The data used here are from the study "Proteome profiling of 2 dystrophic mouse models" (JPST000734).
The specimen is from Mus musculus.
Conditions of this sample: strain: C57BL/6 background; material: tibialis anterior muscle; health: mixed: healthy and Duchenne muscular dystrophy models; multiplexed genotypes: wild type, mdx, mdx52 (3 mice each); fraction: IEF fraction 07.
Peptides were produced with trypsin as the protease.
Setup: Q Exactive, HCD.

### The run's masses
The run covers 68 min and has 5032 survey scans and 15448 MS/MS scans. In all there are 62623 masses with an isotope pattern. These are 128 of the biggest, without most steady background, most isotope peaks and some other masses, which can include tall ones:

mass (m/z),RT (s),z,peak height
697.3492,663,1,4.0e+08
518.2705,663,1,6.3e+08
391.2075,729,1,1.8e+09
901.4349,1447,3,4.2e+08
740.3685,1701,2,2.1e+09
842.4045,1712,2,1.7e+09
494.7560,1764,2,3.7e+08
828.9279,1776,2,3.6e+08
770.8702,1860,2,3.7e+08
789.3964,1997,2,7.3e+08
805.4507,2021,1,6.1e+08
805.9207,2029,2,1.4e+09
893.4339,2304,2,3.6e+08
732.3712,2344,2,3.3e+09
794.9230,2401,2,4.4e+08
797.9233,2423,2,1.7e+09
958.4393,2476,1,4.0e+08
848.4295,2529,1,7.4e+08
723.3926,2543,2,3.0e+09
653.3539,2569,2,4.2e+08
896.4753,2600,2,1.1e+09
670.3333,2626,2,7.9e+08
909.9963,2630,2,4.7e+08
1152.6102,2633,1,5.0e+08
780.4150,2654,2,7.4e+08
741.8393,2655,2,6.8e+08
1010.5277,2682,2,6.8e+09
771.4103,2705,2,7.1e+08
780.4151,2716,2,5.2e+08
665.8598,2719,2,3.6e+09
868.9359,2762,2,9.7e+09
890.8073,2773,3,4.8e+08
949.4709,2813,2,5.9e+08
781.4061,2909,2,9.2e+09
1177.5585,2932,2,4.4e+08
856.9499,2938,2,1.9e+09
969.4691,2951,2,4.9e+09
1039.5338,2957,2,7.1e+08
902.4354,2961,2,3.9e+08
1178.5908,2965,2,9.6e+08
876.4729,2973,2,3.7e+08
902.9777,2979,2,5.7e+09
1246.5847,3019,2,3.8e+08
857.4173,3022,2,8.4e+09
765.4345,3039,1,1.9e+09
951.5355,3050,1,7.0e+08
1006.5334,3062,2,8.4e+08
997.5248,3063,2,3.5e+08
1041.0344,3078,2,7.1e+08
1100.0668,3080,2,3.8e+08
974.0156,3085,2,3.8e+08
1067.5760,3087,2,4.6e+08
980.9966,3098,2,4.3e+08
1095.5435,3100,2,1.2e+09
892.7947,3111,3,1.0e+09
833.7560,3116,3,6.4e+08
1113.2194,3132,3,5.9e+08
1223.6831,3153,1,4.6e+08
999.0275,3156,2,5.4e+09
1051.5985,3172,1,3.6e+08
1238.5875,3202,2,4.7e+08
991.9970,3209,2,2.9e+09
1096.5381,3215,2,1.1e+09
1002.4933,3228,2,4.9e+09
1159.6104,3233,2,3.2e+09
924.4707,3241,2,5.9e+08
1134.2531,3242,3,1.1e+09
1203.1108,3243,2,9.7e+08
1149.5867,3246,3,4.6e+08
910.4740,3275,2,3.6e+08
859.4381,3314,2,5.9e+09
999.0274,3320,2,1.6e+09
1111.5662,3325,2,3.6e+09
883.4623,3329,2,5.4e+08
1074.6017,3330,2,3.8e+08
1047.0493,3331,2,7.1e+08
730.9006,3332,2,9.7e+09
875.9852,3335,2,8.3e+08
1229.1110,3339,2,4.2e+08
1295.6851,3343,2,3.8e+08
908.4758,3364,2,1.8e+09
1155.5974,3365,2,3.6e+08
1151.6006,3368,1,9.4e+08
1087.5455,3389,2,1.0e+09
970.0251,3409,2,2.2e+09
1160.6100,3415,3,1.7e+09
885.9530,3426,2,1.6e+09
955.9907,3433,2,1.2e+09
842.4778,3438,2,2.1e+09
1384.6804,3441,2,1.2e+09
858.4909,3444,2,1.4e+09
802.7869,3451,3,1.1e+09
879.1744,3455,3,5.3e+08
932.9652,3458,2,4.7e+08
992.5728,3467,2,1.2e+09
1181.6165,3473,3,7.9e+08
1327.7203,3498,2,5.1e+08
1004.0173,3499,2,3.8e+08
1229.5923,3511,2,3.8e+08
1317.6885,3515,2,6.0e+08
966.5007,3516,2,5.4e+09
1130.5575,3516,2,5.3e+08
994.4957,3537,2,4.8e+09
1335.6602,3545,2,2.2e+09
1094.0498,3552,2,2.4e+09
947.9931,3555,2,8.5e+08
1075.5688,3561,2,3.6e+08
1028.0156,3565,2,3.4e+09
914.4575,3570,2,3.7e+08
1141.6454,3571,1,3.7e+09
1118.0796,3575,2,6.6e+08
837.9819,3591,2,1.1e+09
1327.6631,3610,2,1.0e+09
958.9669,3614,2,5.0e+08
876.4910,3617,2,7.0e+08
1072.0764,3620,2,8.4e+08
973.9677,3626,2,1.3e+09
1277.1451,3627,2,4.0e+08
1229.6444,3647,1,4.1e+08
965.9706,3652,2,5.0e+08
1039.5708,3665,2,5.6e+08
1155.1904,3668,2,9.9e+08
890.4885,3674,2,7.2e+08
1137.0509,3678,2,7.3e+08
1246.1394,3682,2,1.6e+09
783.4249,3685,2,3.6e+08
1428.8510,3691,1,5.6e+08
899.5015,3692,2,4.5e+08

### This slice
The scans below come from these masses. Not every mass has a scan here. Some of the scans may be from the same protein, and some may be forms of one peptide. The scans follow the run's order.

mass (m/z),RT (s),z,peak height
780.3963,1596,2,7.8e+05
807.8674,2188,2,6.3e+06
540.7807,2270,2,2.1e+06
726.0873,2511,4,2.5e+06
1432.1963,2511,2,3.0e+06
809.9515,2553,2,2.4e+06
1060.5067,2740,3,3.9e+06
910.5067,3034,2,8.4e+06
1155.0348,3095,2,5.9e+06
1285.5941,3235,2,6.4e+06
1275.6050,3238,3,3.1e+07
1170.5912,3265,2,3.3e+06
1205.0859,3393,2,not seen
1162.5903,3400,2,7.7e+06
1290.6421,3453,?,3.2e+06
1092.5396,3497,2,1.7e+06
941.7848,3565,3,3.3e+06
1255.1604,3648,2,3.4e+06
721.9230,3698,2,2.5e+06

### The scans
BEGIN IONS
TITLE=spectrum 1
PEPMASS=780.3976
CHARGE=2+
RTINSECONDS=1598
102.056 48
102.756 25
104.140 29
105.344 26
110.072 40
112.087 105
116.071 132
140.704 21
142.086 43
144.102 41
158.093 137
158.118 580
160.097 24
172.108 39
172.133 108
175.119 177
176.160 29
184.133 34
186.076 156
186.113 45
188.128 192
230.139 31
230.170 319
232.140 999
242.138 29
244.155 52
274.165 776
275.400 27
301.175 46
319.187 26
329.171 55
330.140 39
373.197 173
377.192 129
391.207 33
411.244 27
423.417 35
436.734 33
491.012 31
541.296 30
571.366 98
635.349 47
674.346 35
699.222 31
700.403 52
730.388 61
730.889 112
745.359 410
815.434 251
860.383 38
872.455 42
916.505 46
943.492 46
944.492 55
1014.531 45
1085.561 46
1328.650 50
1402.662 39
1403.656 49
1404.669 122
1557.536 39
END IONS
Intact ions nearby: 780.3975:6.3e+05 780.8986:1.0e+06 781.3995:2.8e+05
Identified fragments: 232.140 -> y2; 745.359 -> y8; 230.170 -> whole tag; 815.434 -> b4; 175.119 -> y1; 158.093 -> y1-NH3; 112.087 -> imm R-NH3; 571.366 -> b2; 944.492 -> b6 isotope; 700.403 -> b3; 1328.650 -> b10; 102.056 -> imm E; 943.492 -> b6; 1085.561 -> b8; 1014.531 -> b7; 872.455 -> b5; 330.140 -> y3-NH3; 860.383 -> y9
Plausible peptides:
1) (+229.16)-IK(+100.02)EDGAAAQDGR	0.90

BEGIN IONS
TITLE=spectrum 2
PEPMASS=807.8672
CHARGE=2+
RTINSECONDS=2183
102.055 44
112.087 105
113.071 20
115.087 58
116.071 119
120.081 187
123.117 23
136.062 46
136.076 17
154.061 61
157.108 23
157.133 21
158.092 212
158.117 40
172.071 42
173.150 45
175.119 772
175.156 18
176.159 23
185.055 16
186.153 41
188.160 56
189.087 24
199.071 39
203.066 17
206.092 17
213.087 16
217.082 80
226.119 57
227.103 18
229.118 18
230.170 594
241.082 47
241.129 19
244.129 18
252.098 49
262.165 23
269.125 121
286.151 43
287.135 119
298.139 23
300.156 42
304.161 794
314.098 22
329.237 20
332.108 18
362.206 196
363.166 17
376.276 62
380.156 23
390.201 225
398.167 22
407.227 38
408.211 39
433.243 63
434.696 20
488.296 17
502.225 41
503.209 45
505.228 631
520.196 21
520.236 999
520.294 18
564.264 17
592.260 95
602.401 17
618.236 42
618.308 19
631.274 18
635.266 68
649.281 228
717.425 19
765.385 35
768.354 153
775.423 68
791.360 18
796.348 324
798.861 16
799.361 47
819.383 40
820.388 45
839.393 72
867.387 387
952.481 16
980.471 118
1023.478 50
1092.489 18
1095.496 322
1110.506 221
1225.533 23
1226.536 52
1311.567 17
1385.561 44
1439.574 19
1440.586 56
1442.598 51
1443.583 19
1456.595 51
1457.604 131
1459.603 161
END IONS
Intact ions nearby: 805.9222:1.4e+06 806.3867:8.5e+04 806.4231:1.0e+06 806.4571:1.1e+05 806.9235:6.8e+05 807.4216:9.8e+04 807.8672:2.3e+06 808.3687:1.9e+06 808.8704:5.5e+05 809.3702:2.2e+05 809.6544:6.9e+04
Identified fragments: 520.236 -> y4; 304.161 -> y2; 175.119 -> y1; 505.228 -> b2; 230.170 -> whole tag; 867.387 -> b6; 796.348 -> b5; 1095.496 -> b8; 649.281 -> b4; 390.201 -> b1; 1110.506 -> y10; 158.092 -> y1-NH3; 362.206 -> a1; 120.081 -> imm F; 768.354 -> a5; 287.135 -> y2-NH3; 980.471 -> b7; 112.087 -> imm R-NH3; 592.260 -> b3; 217.082 -> internal SE; 839.393 -> a6; 635.266 -> y5; 1023.478 -> y9; 799.361 -> parent-NH3++; 503.209 -> y4-NH3; 102.055 -> imm E; 286.151 -> y2-H2O; 300.156 -> internal ALD; 618.236 -> y5-NH3; 502.225 -> y4-H2O; 819.383 -> y7; 199.071 -> internal SE-H2O; 189.087 -> internal SE-CO; 157.108 -> y1-H2O; 1225.533 -> y11; 314.098 -> internal DSE-H2O; 229.118 -> internal LD; 631.274 -> b4-H2O; 332.108 -> internal DSE; 1092.489 -> y10-H2O; 564.264 -> a3; 1311.567 -> b10; 363.166 -> internal SGFA; 203.066 -> internal DS; 185.055 -> internal DS-H2O; 952.481 -> a7; 798.861 -> parent-H2O++
Plausible peptides:
1) (+229.16)-C(+57.02)DSGFALDSEER	0.99

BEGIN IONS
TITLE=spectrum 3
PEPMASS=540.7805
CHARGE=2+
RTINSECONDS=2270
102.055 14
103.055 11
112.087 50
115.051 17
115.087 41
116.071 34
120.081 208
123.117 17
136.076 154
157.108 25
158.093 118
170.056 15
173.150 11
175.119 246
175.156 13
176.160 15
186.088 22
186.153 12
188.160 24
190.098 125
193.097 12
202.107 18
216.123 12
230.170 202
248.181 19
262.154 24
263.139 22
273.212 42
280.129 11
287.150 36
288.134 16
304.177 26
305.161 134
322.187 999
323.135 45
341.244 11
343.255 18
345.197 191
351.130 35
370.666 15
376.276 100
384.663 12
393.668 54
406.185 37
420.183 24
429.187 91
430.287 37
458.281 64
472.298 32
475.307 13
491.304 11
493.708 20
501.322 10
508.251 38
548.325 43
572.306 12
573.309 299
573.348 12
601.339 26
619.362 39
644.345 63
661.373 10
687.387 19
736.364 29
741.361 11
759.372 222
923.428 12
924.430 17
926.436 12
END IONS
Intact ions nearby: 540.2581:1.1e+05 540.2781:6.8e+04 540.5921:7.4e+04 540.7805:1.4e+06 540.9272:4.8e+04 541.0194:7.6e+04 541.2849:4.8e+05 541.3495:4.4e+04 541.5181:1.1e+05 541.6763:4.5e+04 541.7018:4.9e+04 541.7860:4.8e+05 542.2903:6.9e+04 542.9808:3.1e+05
Identified fragments: 322.187 -> y2; 573.309 -> b3; 175.119 -> y1; 759.372 -> b5; 120.081 -> imm F; 230.170 -> whole tag; 345.197 -> b1; 305.161 -> y2-NH3; 158.093 -> y1-NH3; 458.281 -> b2; 644.345 -> b4; 112.087 -> imm R-NH3; 508.251 -> y4; 430.287 -> a2; 736.364 -> y6; 304.177 -> y2-H2O; 157.108 -> y1-H2O; 741.361 -> b5-H2O
Plausible peptides:
1) (+229.16)-DLDADFR	0.99

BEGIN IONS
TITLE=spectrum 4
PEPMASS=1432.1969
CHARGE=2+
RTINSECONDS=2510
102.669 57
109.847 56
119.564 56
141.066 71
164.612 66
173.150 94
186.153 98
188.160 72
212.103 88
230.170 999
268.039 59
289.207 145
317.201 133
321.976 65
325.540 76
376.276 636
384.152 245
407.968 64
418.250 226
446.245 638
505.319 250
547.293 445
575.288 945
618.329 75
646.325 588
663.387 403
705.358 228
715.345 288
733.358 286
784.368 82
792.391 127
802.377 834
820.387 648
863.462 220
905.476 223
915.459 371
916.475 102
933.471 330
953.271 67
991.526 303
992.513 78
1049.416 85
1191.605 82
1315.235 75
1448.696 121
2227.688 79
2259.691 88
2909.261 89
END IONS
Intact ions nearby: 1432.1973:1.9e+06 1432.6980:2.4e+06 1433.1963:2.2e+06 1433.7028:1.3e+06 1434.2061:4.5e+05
Identified fragments: 230.170 -> whole tag; 575.288 -> b3; 802.377 -> b6-H2O; 820.387 -> b6; 446.245 -> b2; 376.276 -> y1; 646.325 -> b4; 547.293 -> a3; 663.387 -> y4; 915.459 -> b7-H2O; 933.471 -> b7; 991.526 -> y8; 715.345 -> b5-H2O; 733.358 -> b5; 505.319 -> y2; 384.152 -> internal PNGD; 705.358 -> a5; 418.250 -> a2; 905.476 -> a7; 863.462 -> y6; 289.207 -> a1; 317.201 -> b1; 792.391 -> a6; 1448.696 -> y13; 212.103 -> internal PN; 1191.605 -> y10; 618.329 -> a4
Plausible peptides:
1) (+229.16)-SEEASSLPNGDVAGEAEGAAEGTEK(+229.16)	0.99

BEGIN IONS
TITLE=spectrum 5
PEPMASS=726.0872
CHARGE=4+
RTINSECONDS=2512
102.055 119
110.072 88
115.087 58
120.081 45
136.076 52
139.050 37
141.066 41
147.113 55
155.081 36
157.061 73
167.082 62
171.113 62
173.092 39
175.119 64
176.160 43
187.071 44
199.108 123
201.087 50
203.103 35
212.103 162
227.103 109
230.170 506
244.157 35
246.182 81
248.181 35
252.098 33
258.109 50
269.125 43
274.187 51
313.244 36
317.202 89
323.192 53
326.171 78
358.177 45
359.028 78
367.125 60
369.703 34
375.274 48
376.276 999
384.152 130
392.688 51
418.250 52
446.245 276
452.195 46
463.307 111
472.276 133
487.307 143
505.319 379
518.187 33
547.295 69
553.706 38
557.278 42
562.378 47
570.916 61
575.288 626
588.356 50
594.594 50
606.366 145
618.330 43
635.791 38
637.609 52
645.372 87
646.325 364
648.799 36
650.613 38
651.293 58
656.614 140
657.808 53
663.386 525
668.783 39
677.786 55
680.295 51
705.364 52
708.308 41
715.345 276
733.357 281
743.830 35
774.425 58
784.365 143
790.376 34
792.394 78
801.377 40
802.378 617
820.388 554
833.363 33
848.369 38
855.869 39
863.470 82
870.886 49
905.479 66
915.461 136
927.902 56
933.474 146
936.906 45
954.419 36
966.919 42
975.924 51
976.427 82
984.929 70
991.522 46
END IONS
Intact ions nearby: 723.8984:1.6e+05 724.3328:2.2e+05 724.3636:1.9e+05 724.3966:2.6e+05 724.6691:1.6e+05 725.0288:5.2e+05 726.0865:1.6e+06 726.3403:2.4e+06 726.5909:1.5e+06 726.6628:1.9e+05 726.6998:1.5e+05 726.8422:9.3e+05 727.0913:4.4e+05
Relative to scan 4, the neutral mass is about 37.94 Da heavier. Recurring here: scan 4's b5, b6, b7, y1, y2, y4, y6 and y8.
Identified fragments: 376.276 -> y1; 575.288 -> b3; 802.378 -> b6-H2O; 820.388 -> b6; 663.386 -> y4; 230.170 -> whole tag; 505.319 -> y2; 646.325 -> b4; 733.357 -> b5; 446.245 -> b2; 715.345 -> b5-H2O; 212.103 -> internal PN; 933.474 -> b7; 606.366 -> y3; 487.307 -> y2-H2O; 784.365 -> y14-H2O++; 915.461 -> b7-H2O; 384.152 -> internal PNGD; 102.055 -> imm E; 317.202 -> b1; 645.372 -> y4-H2O; 863.470 -> y6; 976.427 -> y18-NH3++; 792.394 -> a6; 984.929 -> y18++; 547.295 -> a3; 905.479 -> a7; 171.113 -> internal VA; 774.425 -> y5-H2O; 927.902 -> y17-NH3++; 323.192 -> y4-H2O++; 705.364 -> a5; 418.250 -> a2; 975.924 -> y18-H2O++; 258.109 -> internal AEG; 588.356 -> y3-H2O; 201.087 -> internal EA; 991.522 -> y8; 187.071 -> internal EG; 269.125 -> internal PNG; 618.330 -> a4; 557.278 -> b3-H2O; 708.308 -> y12++; 173.092 -> internal EA-CO; 743.830 -> y13++; 244.157 -> y2-H2O++
Plausible peptides:
1) (+229.16)-SEEASSLPNGDVAGEAEGAAEGTEK(+229.16) with a calcium ion in place of two protons (+37.947 Da) (unlocalised)	0.90

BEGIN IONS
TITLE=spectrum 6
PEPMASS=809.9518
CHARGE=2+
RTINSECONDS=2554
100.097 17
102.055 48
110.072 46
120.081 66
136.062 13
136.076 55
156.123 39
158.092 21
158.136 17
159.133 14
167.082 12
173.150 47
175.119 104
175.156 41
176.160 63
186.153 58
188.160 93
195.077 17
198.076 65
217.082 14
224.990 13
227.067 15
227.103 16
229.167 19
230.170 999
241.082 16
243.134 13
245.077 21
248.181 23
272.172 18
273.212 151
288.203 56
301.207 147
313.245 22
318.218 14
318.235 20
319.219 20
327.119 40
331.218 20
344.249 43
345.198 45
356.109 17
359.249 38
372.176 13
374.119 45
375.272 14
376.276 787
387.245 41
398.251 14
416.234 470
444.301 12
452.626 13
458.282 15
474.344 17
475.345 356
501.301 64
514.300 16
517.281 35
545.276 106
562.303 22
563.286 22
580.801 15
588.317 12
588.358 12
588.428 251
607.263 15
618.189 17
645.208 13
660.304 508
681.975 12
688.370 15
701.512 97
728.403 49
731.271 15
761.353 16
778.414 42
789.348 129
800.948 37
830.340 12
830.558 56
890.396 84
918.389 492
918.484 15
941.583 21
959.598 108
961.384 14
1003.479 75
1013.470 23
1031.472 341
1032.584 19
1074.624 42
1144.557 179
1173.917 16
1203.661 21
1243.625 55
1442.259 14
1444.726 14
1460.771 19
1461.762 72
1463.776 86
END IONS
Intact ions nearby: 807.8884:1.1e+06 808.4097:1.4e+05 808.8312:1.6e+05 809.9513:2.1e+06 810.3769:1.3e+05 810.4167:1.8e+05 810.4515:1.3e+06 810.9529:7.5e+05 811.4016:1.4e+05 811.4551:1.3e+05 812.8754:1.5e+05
Identified fragments: 230.170 -> whole tag; 376.276 -> y1; 660.304 -> b4; 918.389 -> b6; 416.234 -> b2; 475.345 -> y2; 1031.472 -> b7; 588.428 -> y3; 1144.557 -> b8; 273.212 -> a1; 301.207 -> b1; 789.348 -> b5; 959.598 -> y6; 545.276 -> b3; 701.512 -> y4; 890.396 -> a6; 1003.479 -> a7; 830.558 -> y5; 1243.625 -> b9; 102.055 -> imm E; 374.119 -> internal EDE; 1074.624 -> y7; 359.249 -> y1-NH3; 800.948 -> parent-H2O++; 517.281 -> a3; 1013.470 -> b7-H2O; 245.077 -> internal DE; 1203.661 -> y8; 941.583 -> y6-H2O; 356.109 -> internal EDE-H2O; 761.353 -> a5; 227.067 -> internal DE-H2O; 217.082 -> internal DE-CO; 243.134 -> internal EI; 372.176 -> internal EEI
Plausible peptides:
1) (+229.16)-ADEDEEIIVK(+229.16)	0.99

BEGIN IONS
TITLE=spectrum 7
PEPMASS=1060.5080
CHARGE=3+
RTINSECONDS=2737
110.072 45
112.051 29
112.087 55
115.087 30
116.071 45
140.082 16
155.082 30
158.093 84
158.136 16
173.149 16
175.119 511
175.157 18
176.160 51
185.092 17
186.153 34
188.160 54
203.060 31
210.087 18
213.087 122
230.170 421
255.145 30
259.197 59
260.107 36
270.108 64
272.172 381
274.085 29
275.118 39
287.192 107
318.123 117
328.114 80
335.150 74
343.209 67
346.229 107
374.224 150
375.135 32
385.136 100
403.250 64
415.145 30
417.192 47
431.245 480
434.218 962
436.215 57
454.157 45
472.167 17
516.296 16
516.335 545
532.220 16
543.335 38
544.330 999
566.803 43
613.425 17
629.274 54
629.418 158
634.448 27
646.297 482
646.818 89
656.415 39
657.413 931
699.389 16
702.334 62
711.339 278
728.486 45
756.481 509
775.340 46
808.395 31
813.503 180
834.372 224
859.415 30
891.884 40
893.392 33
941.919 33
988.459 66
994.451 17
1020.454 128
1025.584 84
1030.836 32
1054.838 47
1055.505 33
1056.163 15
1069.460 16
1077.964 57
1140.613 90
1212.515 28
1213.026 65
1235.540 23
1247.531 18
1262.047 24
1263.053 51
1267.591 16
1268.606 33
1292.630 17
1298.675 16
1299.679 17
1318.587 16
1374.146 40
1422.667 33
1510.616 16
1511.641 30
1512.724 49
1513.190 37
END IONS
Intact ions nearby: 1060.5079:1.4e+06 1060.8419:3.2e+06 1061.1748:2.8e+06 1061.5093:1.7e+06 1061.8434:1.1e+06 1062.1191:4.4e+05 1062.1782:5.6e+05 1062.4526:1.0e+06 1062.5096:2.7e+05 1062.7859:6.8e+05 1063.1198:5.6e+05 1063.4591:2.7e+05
Identified fragments: 544.330 -> b4; 434.218 -> y3; 657.413 -> b5; 516.335 -> a4; 175.119 -> y1; 756.481 -> b6; 646.297 -> y5; 431.245 -> b3; 230.170 -> whole tag; 711.339 -> y9++; 834.372 -> y11++; 813.503 -> b7; 629.418 -> a5; 374.224 -> b2; 1020.454 -> y15++; 213.087 -> internal PD; 318.123 -> y2-NH3; 287.192 -> b1; 346.229 -> a2; 385.136 -> internal GPDD; 1140.613 -> b10; 646.818 -> y8++; 1025.584 -> b9; 158.093 -> y1-NH3; 328.114 -> internal PDD; 335.150 -> y2; 1213.026 -> y19++ isotope; 403.250 -> a3; 270.108 -> internal GPD; 702.334 -> y9-H2O++; 259.197 -> a1; 1077.964 -> y16++; 112.087 -> imm R-NH3; 629.274 -> y5-NH3; 417.192 -> y3-NH3; 1054.838 -> parent-NH3+++; 775.340 -> y6; 728.486 -> a6; 566.803 -> y7++; 891.884 -> y12++; 260.107 -> internal VC(+57.02); 375.135 -> internal DVC(+57.02); 155.082 -> internal GP; 415.145 -> internal PDDS; 1212.515 -> y19++; 1262.047 -> y20++; 1292.630 -> y8; 185.092 -> internal PD-CO; 1299.679 -> b12 isotope; 532.220 -> y4-NH3; 699.389 -> internal K(+229.16)EPD; 1298.675 -> b12; 1069.460 -> y16-NH3++; 1318.587 -> y21++
Plausible peptides:
1) (+229.16)-GSGIIVGPDDSAVDMDEC(+57.02)K(+229.16)EPDVC(+57.02)R	0.99

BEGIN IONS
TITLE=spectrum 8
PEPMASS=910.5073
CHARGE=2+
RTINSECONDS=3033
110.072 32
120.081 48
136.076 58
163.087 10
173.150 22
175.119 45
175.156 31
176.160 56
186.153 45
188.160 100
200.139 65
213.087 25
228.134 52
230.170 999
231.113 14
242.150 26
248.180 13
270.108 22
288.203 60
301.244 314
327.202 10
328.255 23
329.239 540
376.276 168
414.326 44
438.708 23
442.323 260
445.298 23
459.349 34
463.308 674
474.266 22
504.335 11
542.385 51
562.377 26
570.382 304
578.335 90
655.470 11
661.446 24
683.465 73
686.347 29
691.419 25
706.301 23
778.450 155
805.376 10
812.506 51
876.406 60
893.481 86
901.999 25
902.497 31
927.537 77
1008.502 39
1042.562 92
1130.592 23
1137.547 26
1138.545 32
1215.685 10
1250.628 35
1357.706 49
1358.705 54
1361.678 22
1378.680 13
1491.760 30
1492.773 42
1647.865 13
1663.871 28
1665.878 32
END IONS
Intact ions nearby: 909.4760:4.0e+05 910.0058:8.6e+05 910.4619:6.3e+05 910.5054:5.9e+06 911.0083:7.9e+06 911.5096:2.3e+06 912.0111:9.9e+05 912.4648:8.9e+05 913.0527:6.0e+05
Identified fragments: 230.170 -> whole tag; 463.308 -> y2; 329.239 -> b1; 301.244 -> a1; 570.382 -> b3; 442.323 -> b2; 376.276 -> y1; 778.450 -> y5; 1042.562 -> b7; 578.335 -> y3; 893.481 -> y6; 927.537 -> b6; 683.465 -> b4; 1358.705 -> b10 isotope; 812.506 -> b5; 542.385 -> a3; 1357.706 -> b10; 414.326 -> a2; 1492.773 -> y11 isotope; 1008.502 -> y7; 1250.628 -> y9; 1138.545 -> y8 isotope; 902.497 -> parent-NH3++ isotope; 1491.760 -> y11; 1137.547 -> y8; 242.150 -> internal LQ; 691.419 -> y4; 901.999 -> parent-NH3++; 445.298 -> y2-H2O; 1378.680 -> y10; 655.470 -> a4
Plausible peptides:
1) (+229.16)-VLQLEDDSLDSK(+229.16)	0.99

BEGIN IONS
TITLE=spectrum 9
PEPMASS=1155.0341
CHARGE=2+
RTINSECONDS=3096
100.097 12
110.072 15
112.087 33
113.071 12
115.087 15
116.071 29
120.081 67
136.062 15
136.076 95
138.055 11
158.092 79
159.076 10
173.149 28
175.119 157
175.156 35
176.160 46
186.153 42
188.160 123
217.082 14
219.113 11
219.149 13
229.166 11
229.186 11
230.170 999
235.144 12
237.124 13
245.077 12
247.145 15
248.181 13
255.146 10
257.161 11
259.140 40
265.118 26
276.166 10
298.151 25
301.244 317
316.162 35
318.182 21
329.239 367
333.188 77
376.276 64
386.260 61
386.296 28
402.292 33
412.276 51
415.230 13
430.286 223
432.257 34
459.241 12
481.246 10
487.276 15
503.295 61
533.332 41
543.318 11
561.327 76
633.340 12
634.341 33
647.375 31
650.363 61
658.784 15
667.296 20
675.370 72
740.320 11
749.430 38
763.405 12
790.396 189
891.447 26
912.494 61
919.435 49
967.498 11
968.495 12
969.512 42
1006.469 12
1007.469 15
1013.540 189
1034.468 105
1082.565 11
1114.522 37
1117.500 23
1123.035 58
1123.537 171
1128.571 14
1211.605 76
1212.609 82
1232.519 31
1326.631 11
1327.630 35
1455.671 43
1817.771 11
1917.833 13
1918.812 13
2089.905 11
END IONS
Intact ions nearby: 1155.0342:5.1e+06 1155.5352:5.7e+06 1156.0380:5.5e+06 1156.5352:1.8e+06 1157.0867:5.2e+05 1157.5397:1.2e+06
Identified fragments: 230.170 -> whole tag; 329.239 -> b1; 301.244 -> a1; 430.286 -> b2; 790.396 -> b5; 1013.540 -> y9; 175.119 -> y1; 1034.468 -> b7; 136.076 -> imm Y; 1212.609 -> y11-CH4SO isotope; 158.092 -> y1-NH3; 333.188 -> y3; 561.327 -> b3; 1211.605 -> y11-CH4SO; 675.370 -> b4; 120.081 -> imm F; 650.363 -> y6; 503.295 -> y5; 912.494 -> y8; 1123.035 -> parent-CH4SO++; 412.276 -> b2-H2O; 919.435 -> b6; 1455.671 -> y13-CH4SO; 533.332 -> a3; 259.140 -> y2-NH3; 749.430 -> y7; 316.162 -> y3-NH3; 432.257 -> y4; 402.292 -> a2; 112.087 -> imm R-NH3; 647.375 -> a4; 265.118 -> internal TY; 891.447 -> a6; 1117.500 -> b8-CH4SO; 318.182 -> internal VFA; 247.145 -> internal VF; 1007.469 -> a7 isotope; 1128.571 -> y10; 217.082 -> internal DT; 415.230 -> y4-NH3; 219.149 -> internal VF-CO; 237.124 -> internal TY-CO; 1006.469 -> a7; 245.077 -> internal DE; 633.340 -> y6-NH3; 219.113 -> internal FA; 1326.631 -> y12-CH4SO; 543.318 -> b3-H2O; 481.246 -> internal YVFA; 159.076 -> internal GT; 276.166 -> y2
Plausible peptides:
1) (+229.16)-VTMNDEDM(+15.99)DTYVFAVGTR	0.99

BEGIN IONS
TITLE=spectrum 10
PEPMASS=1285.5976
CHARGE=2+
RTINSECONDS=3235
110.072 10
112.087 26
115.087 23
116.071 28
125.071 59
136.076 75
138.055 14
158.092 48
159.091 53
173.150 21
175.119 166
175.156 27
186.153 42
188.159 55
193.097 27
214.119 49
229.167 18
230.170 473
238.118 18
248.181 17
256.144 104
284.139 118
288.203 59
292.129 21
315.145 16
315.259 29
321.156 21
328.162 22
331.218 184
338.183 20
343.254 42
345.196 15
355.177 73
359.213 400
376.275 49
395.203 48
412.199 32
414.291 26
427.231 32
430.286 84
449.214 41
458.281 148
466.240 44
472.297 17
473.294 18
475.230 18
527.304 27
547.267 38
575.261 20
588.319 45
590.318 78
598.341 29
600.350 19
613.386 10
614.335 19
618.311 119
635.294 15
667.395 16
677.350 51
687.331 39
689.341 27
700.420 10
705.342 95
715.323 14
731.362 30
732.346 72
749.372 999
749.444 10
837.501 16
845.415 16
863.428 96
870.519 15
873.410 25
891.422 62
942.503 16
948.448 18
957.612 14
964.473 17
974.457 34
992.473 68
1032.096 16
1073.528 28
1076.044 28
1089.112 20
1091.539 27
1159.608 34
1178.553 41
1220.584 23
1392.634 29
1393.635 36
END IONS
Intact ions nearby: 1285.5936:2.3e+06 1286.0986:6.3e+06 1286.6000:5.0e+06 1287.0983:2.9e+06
Identified fragments: 749.372 -> y6; 230.170 -> whole tag; 359.213 -> b1; 331.218 -> a1; 175.119 -> y1; 458.281 -> b2; 618.311 -> b3; 284.139 -> internal PW; 256.144 -> internal PW-CO; 863.428 -> a5; 705.342 -> b4; 430.286 -> a2; 590.318 -> a3; 136.076 -> imm Y; 355.177 -> internal PWA; 732.346 -> y6-NH3; 992.473 -> b6; 891.422 -> b5; 159.091 -> imm W; 677.350 -> a4; 214.119 -> internal VN; 395.203 -> y3; 158.092 -> y1-NH3; 466.240 -> y4; 449.214 -> y4-NH3; 1178.553 -> y10; 687.331 -> b4-H2O; 1393.635 -> b10 isotope; 974.457 -> b6-H2O; 412.199 -> internal PWAG; 1392.634 -> b10; 1073.528 -> b7-H2O; 1091.539 -> b7; 112.087 -> imm R-NH3; 873.410 -> b5-H2O; 1220.584 -> b8; 321.156 -> y2-NH3; 292.129 -> internal AGY; 575.261 -> internal PWAGY; 338.183 -> y2; 964.473 -> a6; 315.145 -> internal WAG; 635.294 -> y5-NH3
Plausible peptides:
1) (+229.16)-EVC(+57.02)SWTVEGDVNTDPWAGYR	0.99

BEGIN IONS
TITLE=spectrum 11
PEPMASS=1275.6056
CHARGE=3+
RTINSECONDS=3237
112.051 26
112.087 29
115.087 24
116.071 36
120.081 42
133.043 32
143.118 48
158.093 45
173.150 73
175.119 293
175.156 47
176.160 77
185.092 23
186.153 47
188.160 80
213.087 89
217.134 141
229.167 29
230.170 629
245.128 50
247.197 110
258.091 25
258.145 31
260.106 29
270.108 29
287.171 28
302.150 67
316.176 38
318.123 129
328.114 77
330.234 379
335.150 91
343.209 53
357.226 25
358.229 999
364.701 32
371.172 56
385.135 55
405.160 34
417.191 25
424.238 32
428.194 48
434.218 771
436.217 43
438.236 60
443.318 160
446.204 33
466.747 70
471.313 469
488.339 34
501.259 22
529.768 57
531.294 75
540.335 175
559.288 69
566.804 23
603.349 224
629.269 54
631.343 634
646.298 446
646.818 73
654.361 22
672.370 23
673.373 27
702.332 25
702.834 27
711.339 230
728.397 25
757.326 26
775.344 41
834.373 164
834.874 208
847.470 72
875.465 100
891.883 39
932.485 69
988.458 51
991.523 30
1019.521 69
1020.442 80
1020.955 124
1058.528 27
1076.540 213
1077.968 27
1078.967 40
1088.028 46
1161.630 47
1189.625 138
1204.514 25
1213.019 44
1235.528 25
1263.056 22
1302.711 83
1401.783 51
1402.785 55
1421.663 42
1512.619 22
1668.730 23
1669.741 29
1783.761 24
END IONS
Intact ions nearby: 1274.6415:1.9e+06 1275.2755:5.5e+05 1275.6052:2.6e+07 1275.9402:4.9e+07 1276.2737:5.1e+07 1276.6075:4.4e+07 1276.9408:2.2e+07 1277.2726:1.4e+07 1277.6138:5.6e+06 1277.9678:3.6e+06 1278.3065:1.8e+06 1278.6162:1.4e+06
Compared with scan 7, the neutral mass is about 645.29 Da heavier. The peaks in common include that scan's y5, y6, y7++, y8++, y9++, y11++, y12++ and y16++. Moved by the same mass: scan 7's b1 to 932.485 (b6 here), b2 to 1019.521 (b7 here), b3 to 1076.540 (b8 here), b4 to 1189.625 (b9 here), b5 to 1302.711 (b10 here).
Identified fragments: 358.229 -> b1; 434.218 -> y3; 631.343 -> b3; 230.170 -> whole tag; 471.313 -> b2; 646.298 -> y5; 330.234 -> a1; 175.119 -> y1; 711.339 -> y9++; 603.349 -> a3; 1076.540 -> b8; 834.874 -> y11++ isotope; 834.373 -> y11++; 443.318 -> a2; 217.134 -> internal PF-CO; 1189.625 -> b9; 318.123 -> y2-NH3; 875.465 -> b5; 335.150 -> y2; 213.087 -> internal PD; 1302.711 -> b10; 328.114 -> internal PDD; 646.818 -> y8++; 847.470 -> a5; 1019.521 -> b7; 932.485 -> b6; 559.288 -> internal PFGSGI; 302.150 -> internal PFG; 371.172 -> internal IC(+57.02)P; 1402.785 -> b11 isotope; 385.135 -> internal GPDD; 629.269 -> y5-NH3; 1401.783 -> b11; 245.128 -> internal PF; 1161.630 -> a9; 158.093 -> y1-NH3; 120.081 -> imm F; 1421.663 -> y9; 775.344 -> y6; 891.883 -> y12++; 405.160 -> internal C(+57.02)PF; 446.204 -> internal PFGSG; 133.043 -> imm C(cam); 258.145 -> internal SGI; 991.523 -> a7; 260.106 -> internal VC(+57.02); 112.087 -> imm R-NH3; 270.108 -> internal GPD; 1077.968 -> y16++; 1058.528 -> b8-H2O; 702.834 -> y9-H2O++ isotope; 757.326 -> y6-H2O; 417.191 -> y3-NH3; 258.091 -> internal C(+57.02)P; 702.332 -> y9-H2O++; 728.397 -> b4; 185.092 -> internal PD-CO; 566.804 -> y7++
Plausible peptides:
1) (+229.16)-QIC(+57.02)PFGSGIIVGPDDSAVDMDEC(+57.02)K(+229.16)EPDVC(+57.02)R	0.99

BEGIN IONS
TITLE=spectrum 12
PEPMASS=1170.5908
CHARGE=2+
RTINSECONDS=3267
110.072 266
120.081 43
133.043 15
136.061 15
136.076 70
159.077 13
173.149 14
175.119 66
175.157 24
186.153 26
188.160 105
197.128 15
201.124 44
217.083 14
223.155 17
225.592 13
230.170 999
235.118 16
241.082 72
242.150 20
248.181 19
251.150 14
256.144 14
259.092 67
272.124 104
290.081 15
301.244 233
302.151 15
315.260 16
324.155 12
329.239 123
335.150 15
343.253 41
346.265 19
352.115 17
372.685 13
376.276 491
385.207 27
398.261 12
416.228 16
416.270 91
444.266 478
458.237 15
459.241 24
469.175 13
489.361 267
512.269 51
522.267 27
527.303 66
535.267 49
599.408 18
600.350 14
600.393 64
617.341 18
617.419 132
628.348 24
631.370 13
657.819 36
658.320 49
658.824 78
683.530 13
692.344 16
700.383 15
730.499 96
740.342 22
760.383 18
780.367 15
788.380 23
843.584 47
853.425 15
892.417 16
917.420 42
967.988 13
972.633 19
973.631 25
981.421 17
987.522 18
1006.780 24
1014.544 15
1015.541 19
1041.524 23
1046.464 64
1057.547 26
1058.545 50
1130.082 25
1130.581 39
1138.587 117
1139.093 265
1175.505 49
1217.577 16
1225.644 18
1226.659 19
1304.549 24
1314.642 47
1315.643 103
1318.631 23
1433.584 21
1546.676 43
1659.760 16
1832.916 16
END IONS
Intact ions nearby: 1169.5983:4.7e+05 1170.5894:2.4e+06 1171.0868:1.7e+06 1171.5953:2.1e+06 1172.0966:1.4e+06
Identified fragments: 230.170 -> whole tag; 376.276 -> y1; 444.266 -> b2; 489.361 -> y2; 1139.093 -> parent-CH4SO++ isotope; 301.244 -> a1; 617.419 -> y3; 329.239 -> b1; 1138.587 -> parent-CH4SO++; 730.499 -> y4; 416.270 -> a2; 527.303 -> b3-CH4SO; 1046.464 -> b7-CH4SO; 600.393 -> y3-NH3; 1175.505 -> b8-CH4SO; 843.584 -> y5; 1546.676 -> b11-CH4SO; 917.420 -> b6-CH4SO; 1304.549 -> b9-CH4SO; 628.348 -> b4-CH4SO; 788.380 -> b5-CH4SO; 972.633 -> y6; 599.408 -> y3-H2O; 981.421 -> b6; 1659.760 -> b12-CH4SO; 1832.916 -> y13-CH4SO; 692.344 -> b4; 133.043 -> imm C(cam)
Plausible peptides:
1) (+229.16)-VDM(+15.99)TC(+57.02)EEEEELLQLK(+229.16)	0.99

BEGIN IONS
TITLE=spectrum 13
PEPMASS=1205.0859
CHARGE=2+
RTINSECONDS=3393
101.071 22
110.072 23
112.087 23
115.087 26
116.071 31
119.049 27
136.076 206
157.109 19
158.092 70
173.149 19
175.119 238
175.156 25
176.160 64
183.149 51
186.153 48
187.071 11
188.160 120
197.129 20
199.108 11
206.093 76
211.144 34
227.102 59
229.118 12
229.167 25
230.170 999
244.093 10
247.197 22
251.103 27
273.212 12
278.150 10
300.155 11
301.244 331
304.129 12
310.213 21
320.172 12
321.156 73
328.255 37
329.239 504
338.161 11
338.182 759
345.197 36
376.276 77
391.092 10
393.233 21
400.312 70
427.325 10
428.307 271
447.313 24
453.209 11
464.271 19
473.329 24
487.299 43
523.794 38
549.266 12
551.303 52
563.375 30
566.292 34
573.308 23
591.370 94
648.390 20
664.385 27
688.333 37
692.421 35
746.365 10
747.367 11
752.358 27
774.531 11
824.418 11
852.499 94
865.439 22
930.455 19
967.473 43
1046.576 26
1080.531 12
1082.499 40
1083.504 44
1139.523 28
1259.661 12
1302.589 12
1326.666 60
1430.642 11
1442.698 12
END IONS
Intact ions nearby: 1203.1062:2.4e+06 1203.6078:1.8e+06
Identified fragments: 230.170 -> whole tag; 338.182 -> y2; 329.239 -> b1; 301.244 -> a1; 428.307 -> b2; 175.119 -> y1; 136.076 -> imm Y; 591.370 -> b3; 321.156 -> y2-NH3; 158.092 -> y1-NH3; 400.312 -> a2; 1326.666 -> y11; 1083.504 -> b7 isotope; 967.473 -> b6; 1082.499 -> b7; 692.421 -> b4; 566.292 -> y4; 563.375 -> a3; 1139.523 -> b8; 752.358 -> y6; 112.087 -> imm R-NH3; 101.071 -> imm Q; 865.439 -> y7; 157.109 -> y1-H2O; 1302.589 -> b9; 320.172 -> y2-H2O; 549.266 -> y4-NH3; 229.118 -> internal ID; 300.155 -> internal LGE; 1430.642 -> b10; 187.071 -> internal GE; 453.209 -> y3; 391.092 -> internal C(+57.02)DD
Plausible peptides:
1) (+229.16)-VVYTC(+57.02)DDGYQLLGEIDYR picked at isotope +1	0.99

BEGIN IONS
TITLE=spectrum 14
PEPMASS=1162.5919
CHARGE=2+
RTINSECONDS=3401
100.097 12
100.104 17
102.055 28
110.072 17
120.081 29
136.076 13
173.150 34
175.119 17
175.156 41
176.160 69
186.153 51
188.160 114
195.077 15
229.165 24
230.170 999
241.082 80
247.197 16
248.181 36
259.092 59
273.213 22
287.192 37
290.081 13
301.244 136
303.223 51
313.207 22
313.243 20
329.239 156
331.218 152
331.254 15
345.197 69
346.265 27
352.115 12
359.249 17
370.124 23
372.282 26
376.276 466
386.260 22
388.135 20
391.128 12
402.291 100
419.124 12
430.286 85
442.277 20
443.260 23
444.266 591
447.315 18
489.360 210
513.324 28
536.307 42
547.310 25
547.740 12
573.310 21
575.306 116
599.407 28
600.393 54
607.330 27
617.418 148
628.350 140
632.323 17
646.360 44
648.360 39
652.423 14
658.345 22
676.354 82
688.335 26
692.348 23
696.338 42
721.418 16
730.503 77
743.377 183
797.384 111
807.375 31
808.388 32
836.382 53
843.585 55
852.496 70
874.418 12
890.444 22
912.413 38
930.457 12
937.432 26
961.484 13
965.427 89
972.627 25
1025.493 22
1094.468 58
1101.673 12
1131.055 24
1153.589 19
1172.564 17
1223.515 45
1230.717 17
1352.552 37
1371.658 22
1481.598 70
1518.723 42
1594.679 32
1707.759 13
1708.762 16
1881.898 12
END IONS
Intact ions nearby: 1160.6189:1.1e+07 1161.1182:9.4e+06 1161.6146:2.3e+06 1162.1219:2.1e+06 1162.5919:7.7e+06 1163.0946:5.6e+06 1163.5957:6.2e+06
Against scan 12, this peptide measures about 16.00 Da lighter. Recurring here: that scan's b1, b2, y1, y2, y3, y4, y5 and y6. Moved by the same mass: scan 12's b4 to 676.354, b6 to 965.427.
Identified fragments: 230.170 -> whole tag; 444.266 -> b2; 376.276 -> y1; 489.360 -> y2; 329.239 -> b1; 617.418 -> y3; 301.244 -> a1; 575.306 -> b3; 965.427 -> b6; 676.354 -> b4; 241.082 -> internal EE-H2O; 730.503 -> y4; 1481.598 -> b10; 259.092 -> internal EE; 1094.468 -> b7; 843.585 -> y5; 600.393 -> y3-NH3; 836.382 -> b5; 1223.515 -> b8; 648.360 -> a4; 1352.552 -> b9; 808.388 -> a5; 1594.679 -> b11; 599.407 -> y3-H2O; 102.055 -> imm E; 937.432 -> a6; 972.627 -> y6; 547.310 -> a3; 370.124 -> internal EEE-H2O; 658.345 -> b4-H2O; 388.135 -> internal EEE; 1153.589 -> parent-H2O++; 1230.717 -> y8; 359.249 -> y1-NH3; 1708.762 -> b12 isotope; 1707.759 -> b12; 290.081 -> internal C(+57.02)E; 391.128 -> internal TC(+57.02)E; 419.124 -> internal C(+57.02)EE; 1101.673 -> y7
Plausible peptides:
1) (+229.16)-VDMTC(+57.02)EEEEELLQLK(+229.16)	0.99

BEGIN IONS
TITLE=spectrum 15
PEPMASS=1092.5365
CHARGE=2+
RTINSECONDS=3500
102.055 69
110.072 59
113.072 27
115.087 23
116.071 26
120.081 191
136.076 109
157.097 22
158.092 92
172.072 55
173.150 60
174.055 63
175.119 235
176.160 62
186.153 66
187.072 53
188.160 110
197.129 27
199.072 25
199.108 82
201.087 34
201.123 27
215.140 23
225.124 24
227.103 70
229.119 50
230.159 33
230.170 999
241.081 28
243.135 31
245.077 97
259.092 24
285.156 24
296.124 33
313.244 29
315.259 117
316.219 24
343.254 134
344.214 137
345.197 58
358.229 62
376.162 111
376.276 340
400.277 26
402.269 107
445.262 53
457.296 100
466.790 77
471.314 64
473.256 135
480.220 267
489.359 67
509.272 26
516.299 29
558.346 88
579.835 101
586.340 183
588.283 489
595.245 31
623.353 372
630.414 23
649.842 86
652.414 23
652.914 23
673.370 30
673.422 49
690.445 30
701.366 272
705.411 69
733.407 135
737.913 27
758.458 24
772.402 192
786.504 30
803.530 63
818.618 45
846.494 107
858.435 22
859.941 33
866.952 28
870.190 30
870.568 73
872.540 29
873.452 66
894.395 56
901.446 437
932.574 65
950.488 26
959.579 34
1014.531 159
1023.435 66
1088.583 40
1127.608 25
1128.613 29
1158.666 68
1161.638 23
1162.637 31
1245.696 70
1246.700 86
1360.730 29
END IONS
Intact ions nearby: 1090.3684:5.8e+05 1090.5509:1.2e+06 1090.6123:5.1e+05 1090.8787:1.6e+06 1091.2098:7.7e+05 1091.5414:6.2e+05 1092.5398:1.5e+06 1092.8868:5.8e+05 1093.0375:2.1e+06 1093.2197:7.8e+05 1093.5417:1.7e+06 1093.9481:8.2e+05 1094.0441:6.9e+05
Identified fragments: 230.170 -> whole tag; 480.220 -> y3; 175.119 -> y1; 120.081 -> imm F; 586.340 -> b3; 733.407 -> b4; 343.254 -> b1; 315.259 -> a1; 376.162 -> y2-NH3; 846.494 -> b5; 457.296 -> b2; 158.092 -> y1-NH3; 558.346 -> a3; 705.411 -> a4; 102.055 -> imm E; 1023.435 -> y8; 894.395 -> y7; 959.579 -> b6; 1162.637 -> b8 isotope; 595.245 -> y4; 1161.638 -> b8
Plausible peptides:
1) (+229.16)-LNEFLLSDEIGEDSW(+31.99)R	0.90

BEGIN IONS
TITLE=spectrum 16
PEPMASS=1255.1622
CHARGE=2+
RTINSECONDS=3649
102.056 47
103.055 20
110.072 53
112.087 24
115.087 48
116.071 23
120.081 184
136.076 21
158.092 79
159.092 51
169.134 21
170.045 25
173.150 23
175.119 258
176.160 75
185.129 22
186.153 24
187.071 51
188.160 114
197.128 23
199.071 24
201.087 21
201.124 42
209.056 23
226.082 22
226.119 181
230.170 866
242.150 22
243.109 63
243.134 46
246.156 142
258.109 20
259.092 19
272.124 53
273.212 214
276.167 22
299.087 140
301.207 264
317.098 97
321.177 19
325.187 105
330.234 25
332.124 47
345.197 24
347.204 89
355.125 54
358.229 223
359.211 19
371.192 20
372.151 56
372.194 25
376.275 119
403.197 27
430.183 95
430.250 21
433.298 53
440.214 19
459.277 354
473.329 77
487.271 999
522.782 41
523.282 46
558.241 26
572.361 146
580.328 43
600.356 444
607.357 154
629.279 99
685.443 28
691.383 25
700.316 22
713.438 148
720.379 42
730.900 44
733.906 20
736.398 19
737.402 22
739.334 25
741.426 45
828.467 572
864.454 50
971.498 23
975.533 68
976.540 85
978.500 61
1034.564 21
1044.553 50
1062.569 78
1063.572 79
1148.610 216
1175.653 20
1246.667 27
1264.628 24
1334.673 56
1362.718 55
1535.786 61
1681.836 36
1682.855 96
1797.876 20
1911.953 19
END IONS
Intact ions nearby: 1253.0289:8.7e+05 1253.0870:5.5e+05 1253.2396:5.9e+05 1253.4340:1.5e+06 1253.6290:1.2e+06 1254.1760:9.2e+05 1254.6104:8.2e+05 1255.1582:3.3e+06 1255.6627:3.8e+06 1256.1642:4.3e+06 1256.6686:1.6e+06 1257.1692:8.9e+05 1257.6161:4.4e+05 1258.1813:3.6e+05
Identified fragments: 487.271 -> b3; 230.170 -> whole tag; 828.467 -> b6; 600.356 -> b4; 459.277 -> a3; 301.207 -> b1; 175.119 -> y1; 358.229 -> b2; 1148.610 -> y10; 273.212 -> a1; 120.081 -> imm F; 607.357 -> y5; 713.438 -> b5; 572.361 -> a4; 347.204 -> y3; 158.092 -> y1-NH3; 1063.572 -> b8 isotope; 1062.569 -> b8; 975.533 -> b7; 243.109 -> internal NQ; 978.500 -> y8; 372.151 -> internal NQE; 1334.673 -> y12; 187.071 -> internal GE; 864.454 -> y7; 1044.553 -> b8-H2O; 102.056 -> imm E; 243.134 -> internal EL; 201.124 -> internal SL; 685.443 -> a5; 330.234 -> a2; 112.087 -> imm R-NH3; 276.167 -> y2; 185.129 -> internal LA; 371.192 -> internal LADA; 1175.653 -> b9; 258.109 -> internal QE; 736.398 -> y6
Plausible peptides:
1) (+229.16)-AGELLDFSLADAVNQEFLATR	0.99

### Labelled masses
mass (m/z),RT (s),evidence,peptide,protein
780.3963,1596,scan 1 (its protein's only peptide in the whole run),(+229.16)-IK(+100.02)EDGAAAQDGR,Synj2bp (rests on one peptide)
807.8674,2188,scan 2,(+229.16)-C(+57.02)DSGFALDSEER,Fbn1
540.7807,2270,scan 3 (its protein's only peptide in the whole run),(+229.16)-DLDADFR,Sacs (rests on one peptide)
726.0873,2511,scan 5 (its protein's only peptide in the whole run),(+229.16)-SEEASSLPNGDVAGEAEGAAEGTEK(+229.16) with a calcium ion in place of two protons (+37.947 Da) (unlocalised),Sh3bgr (rests on one peptide)
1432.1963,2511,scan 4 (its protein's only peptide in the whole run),(+229.16)-SEEASSLPNGDVAGEAEGAAEGTEK(+229.16),Sh3bgr (rests on one peptide)
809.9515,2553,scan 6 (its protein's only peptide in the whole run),(+229.16)-ADEDEEIIVK(+229.16),Ccz1 (rests on one peptide)
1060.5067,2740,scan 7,(+229.16)-GSGIIVGPDDSAVDMDEC(+57.02)K(+229.16)EPDVC(+57.02)R,Fbn1
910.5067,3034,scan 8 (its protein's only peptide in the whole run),(+229.16)-VLQLEDDSLDSK(+229.16),Wdr44 (rests on one peptide)
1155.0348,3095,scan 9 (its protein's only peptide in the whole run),(+229.16)-VTMNDEDM(+15.99)DTYVFAVGTR,Ccdc47 (rests on one peptide)
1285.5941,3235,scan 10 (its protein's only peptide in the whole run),(+229.16)-EVC(+57.02)SWTVEGDVNTDPWAGYR,Metap1 (rests on one peptide)
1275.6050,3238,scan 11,(+229.16)-QIC(+57.02)PFGSGIIVGPDDSAVDMDEC(+57.02)K(+229.16)EPDVC(+57.02)R,Fbn1
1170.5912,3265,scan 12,(+229.16)-VDM(+15.99)TC(+57.02)EEEEELLQLK(+229.16),Fkbp8
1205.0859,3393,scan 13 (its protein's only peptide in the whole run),(+229.16)-VVYTC(+57.02)DDGYQLLGEIDYR picked at isotope +1,Cfh (rests on one peptide)
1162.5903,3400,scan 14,(+229.16)-VDMTC(+57.02)EEEEELLQLK(+229.16),Fkbp8
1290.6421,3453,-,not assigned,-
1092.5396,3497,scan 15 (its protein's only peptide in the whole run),(+229.16)-LNEFLLSDEIGEDSW(+31.99)R,Abcc9 (rests on one peptide)
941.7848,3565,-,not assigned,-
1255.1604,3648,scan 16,(+229.16)-AGELLDFSLADAVNQEFLATR,Des
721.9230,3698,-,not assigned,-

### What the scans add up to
- Scans 2, 7 and 11: 3 peptides of Fibrillin-1 (Fbn1, Q61554). These scans cover residues 1057-1068 and 2111-2140 of its 2873 residues.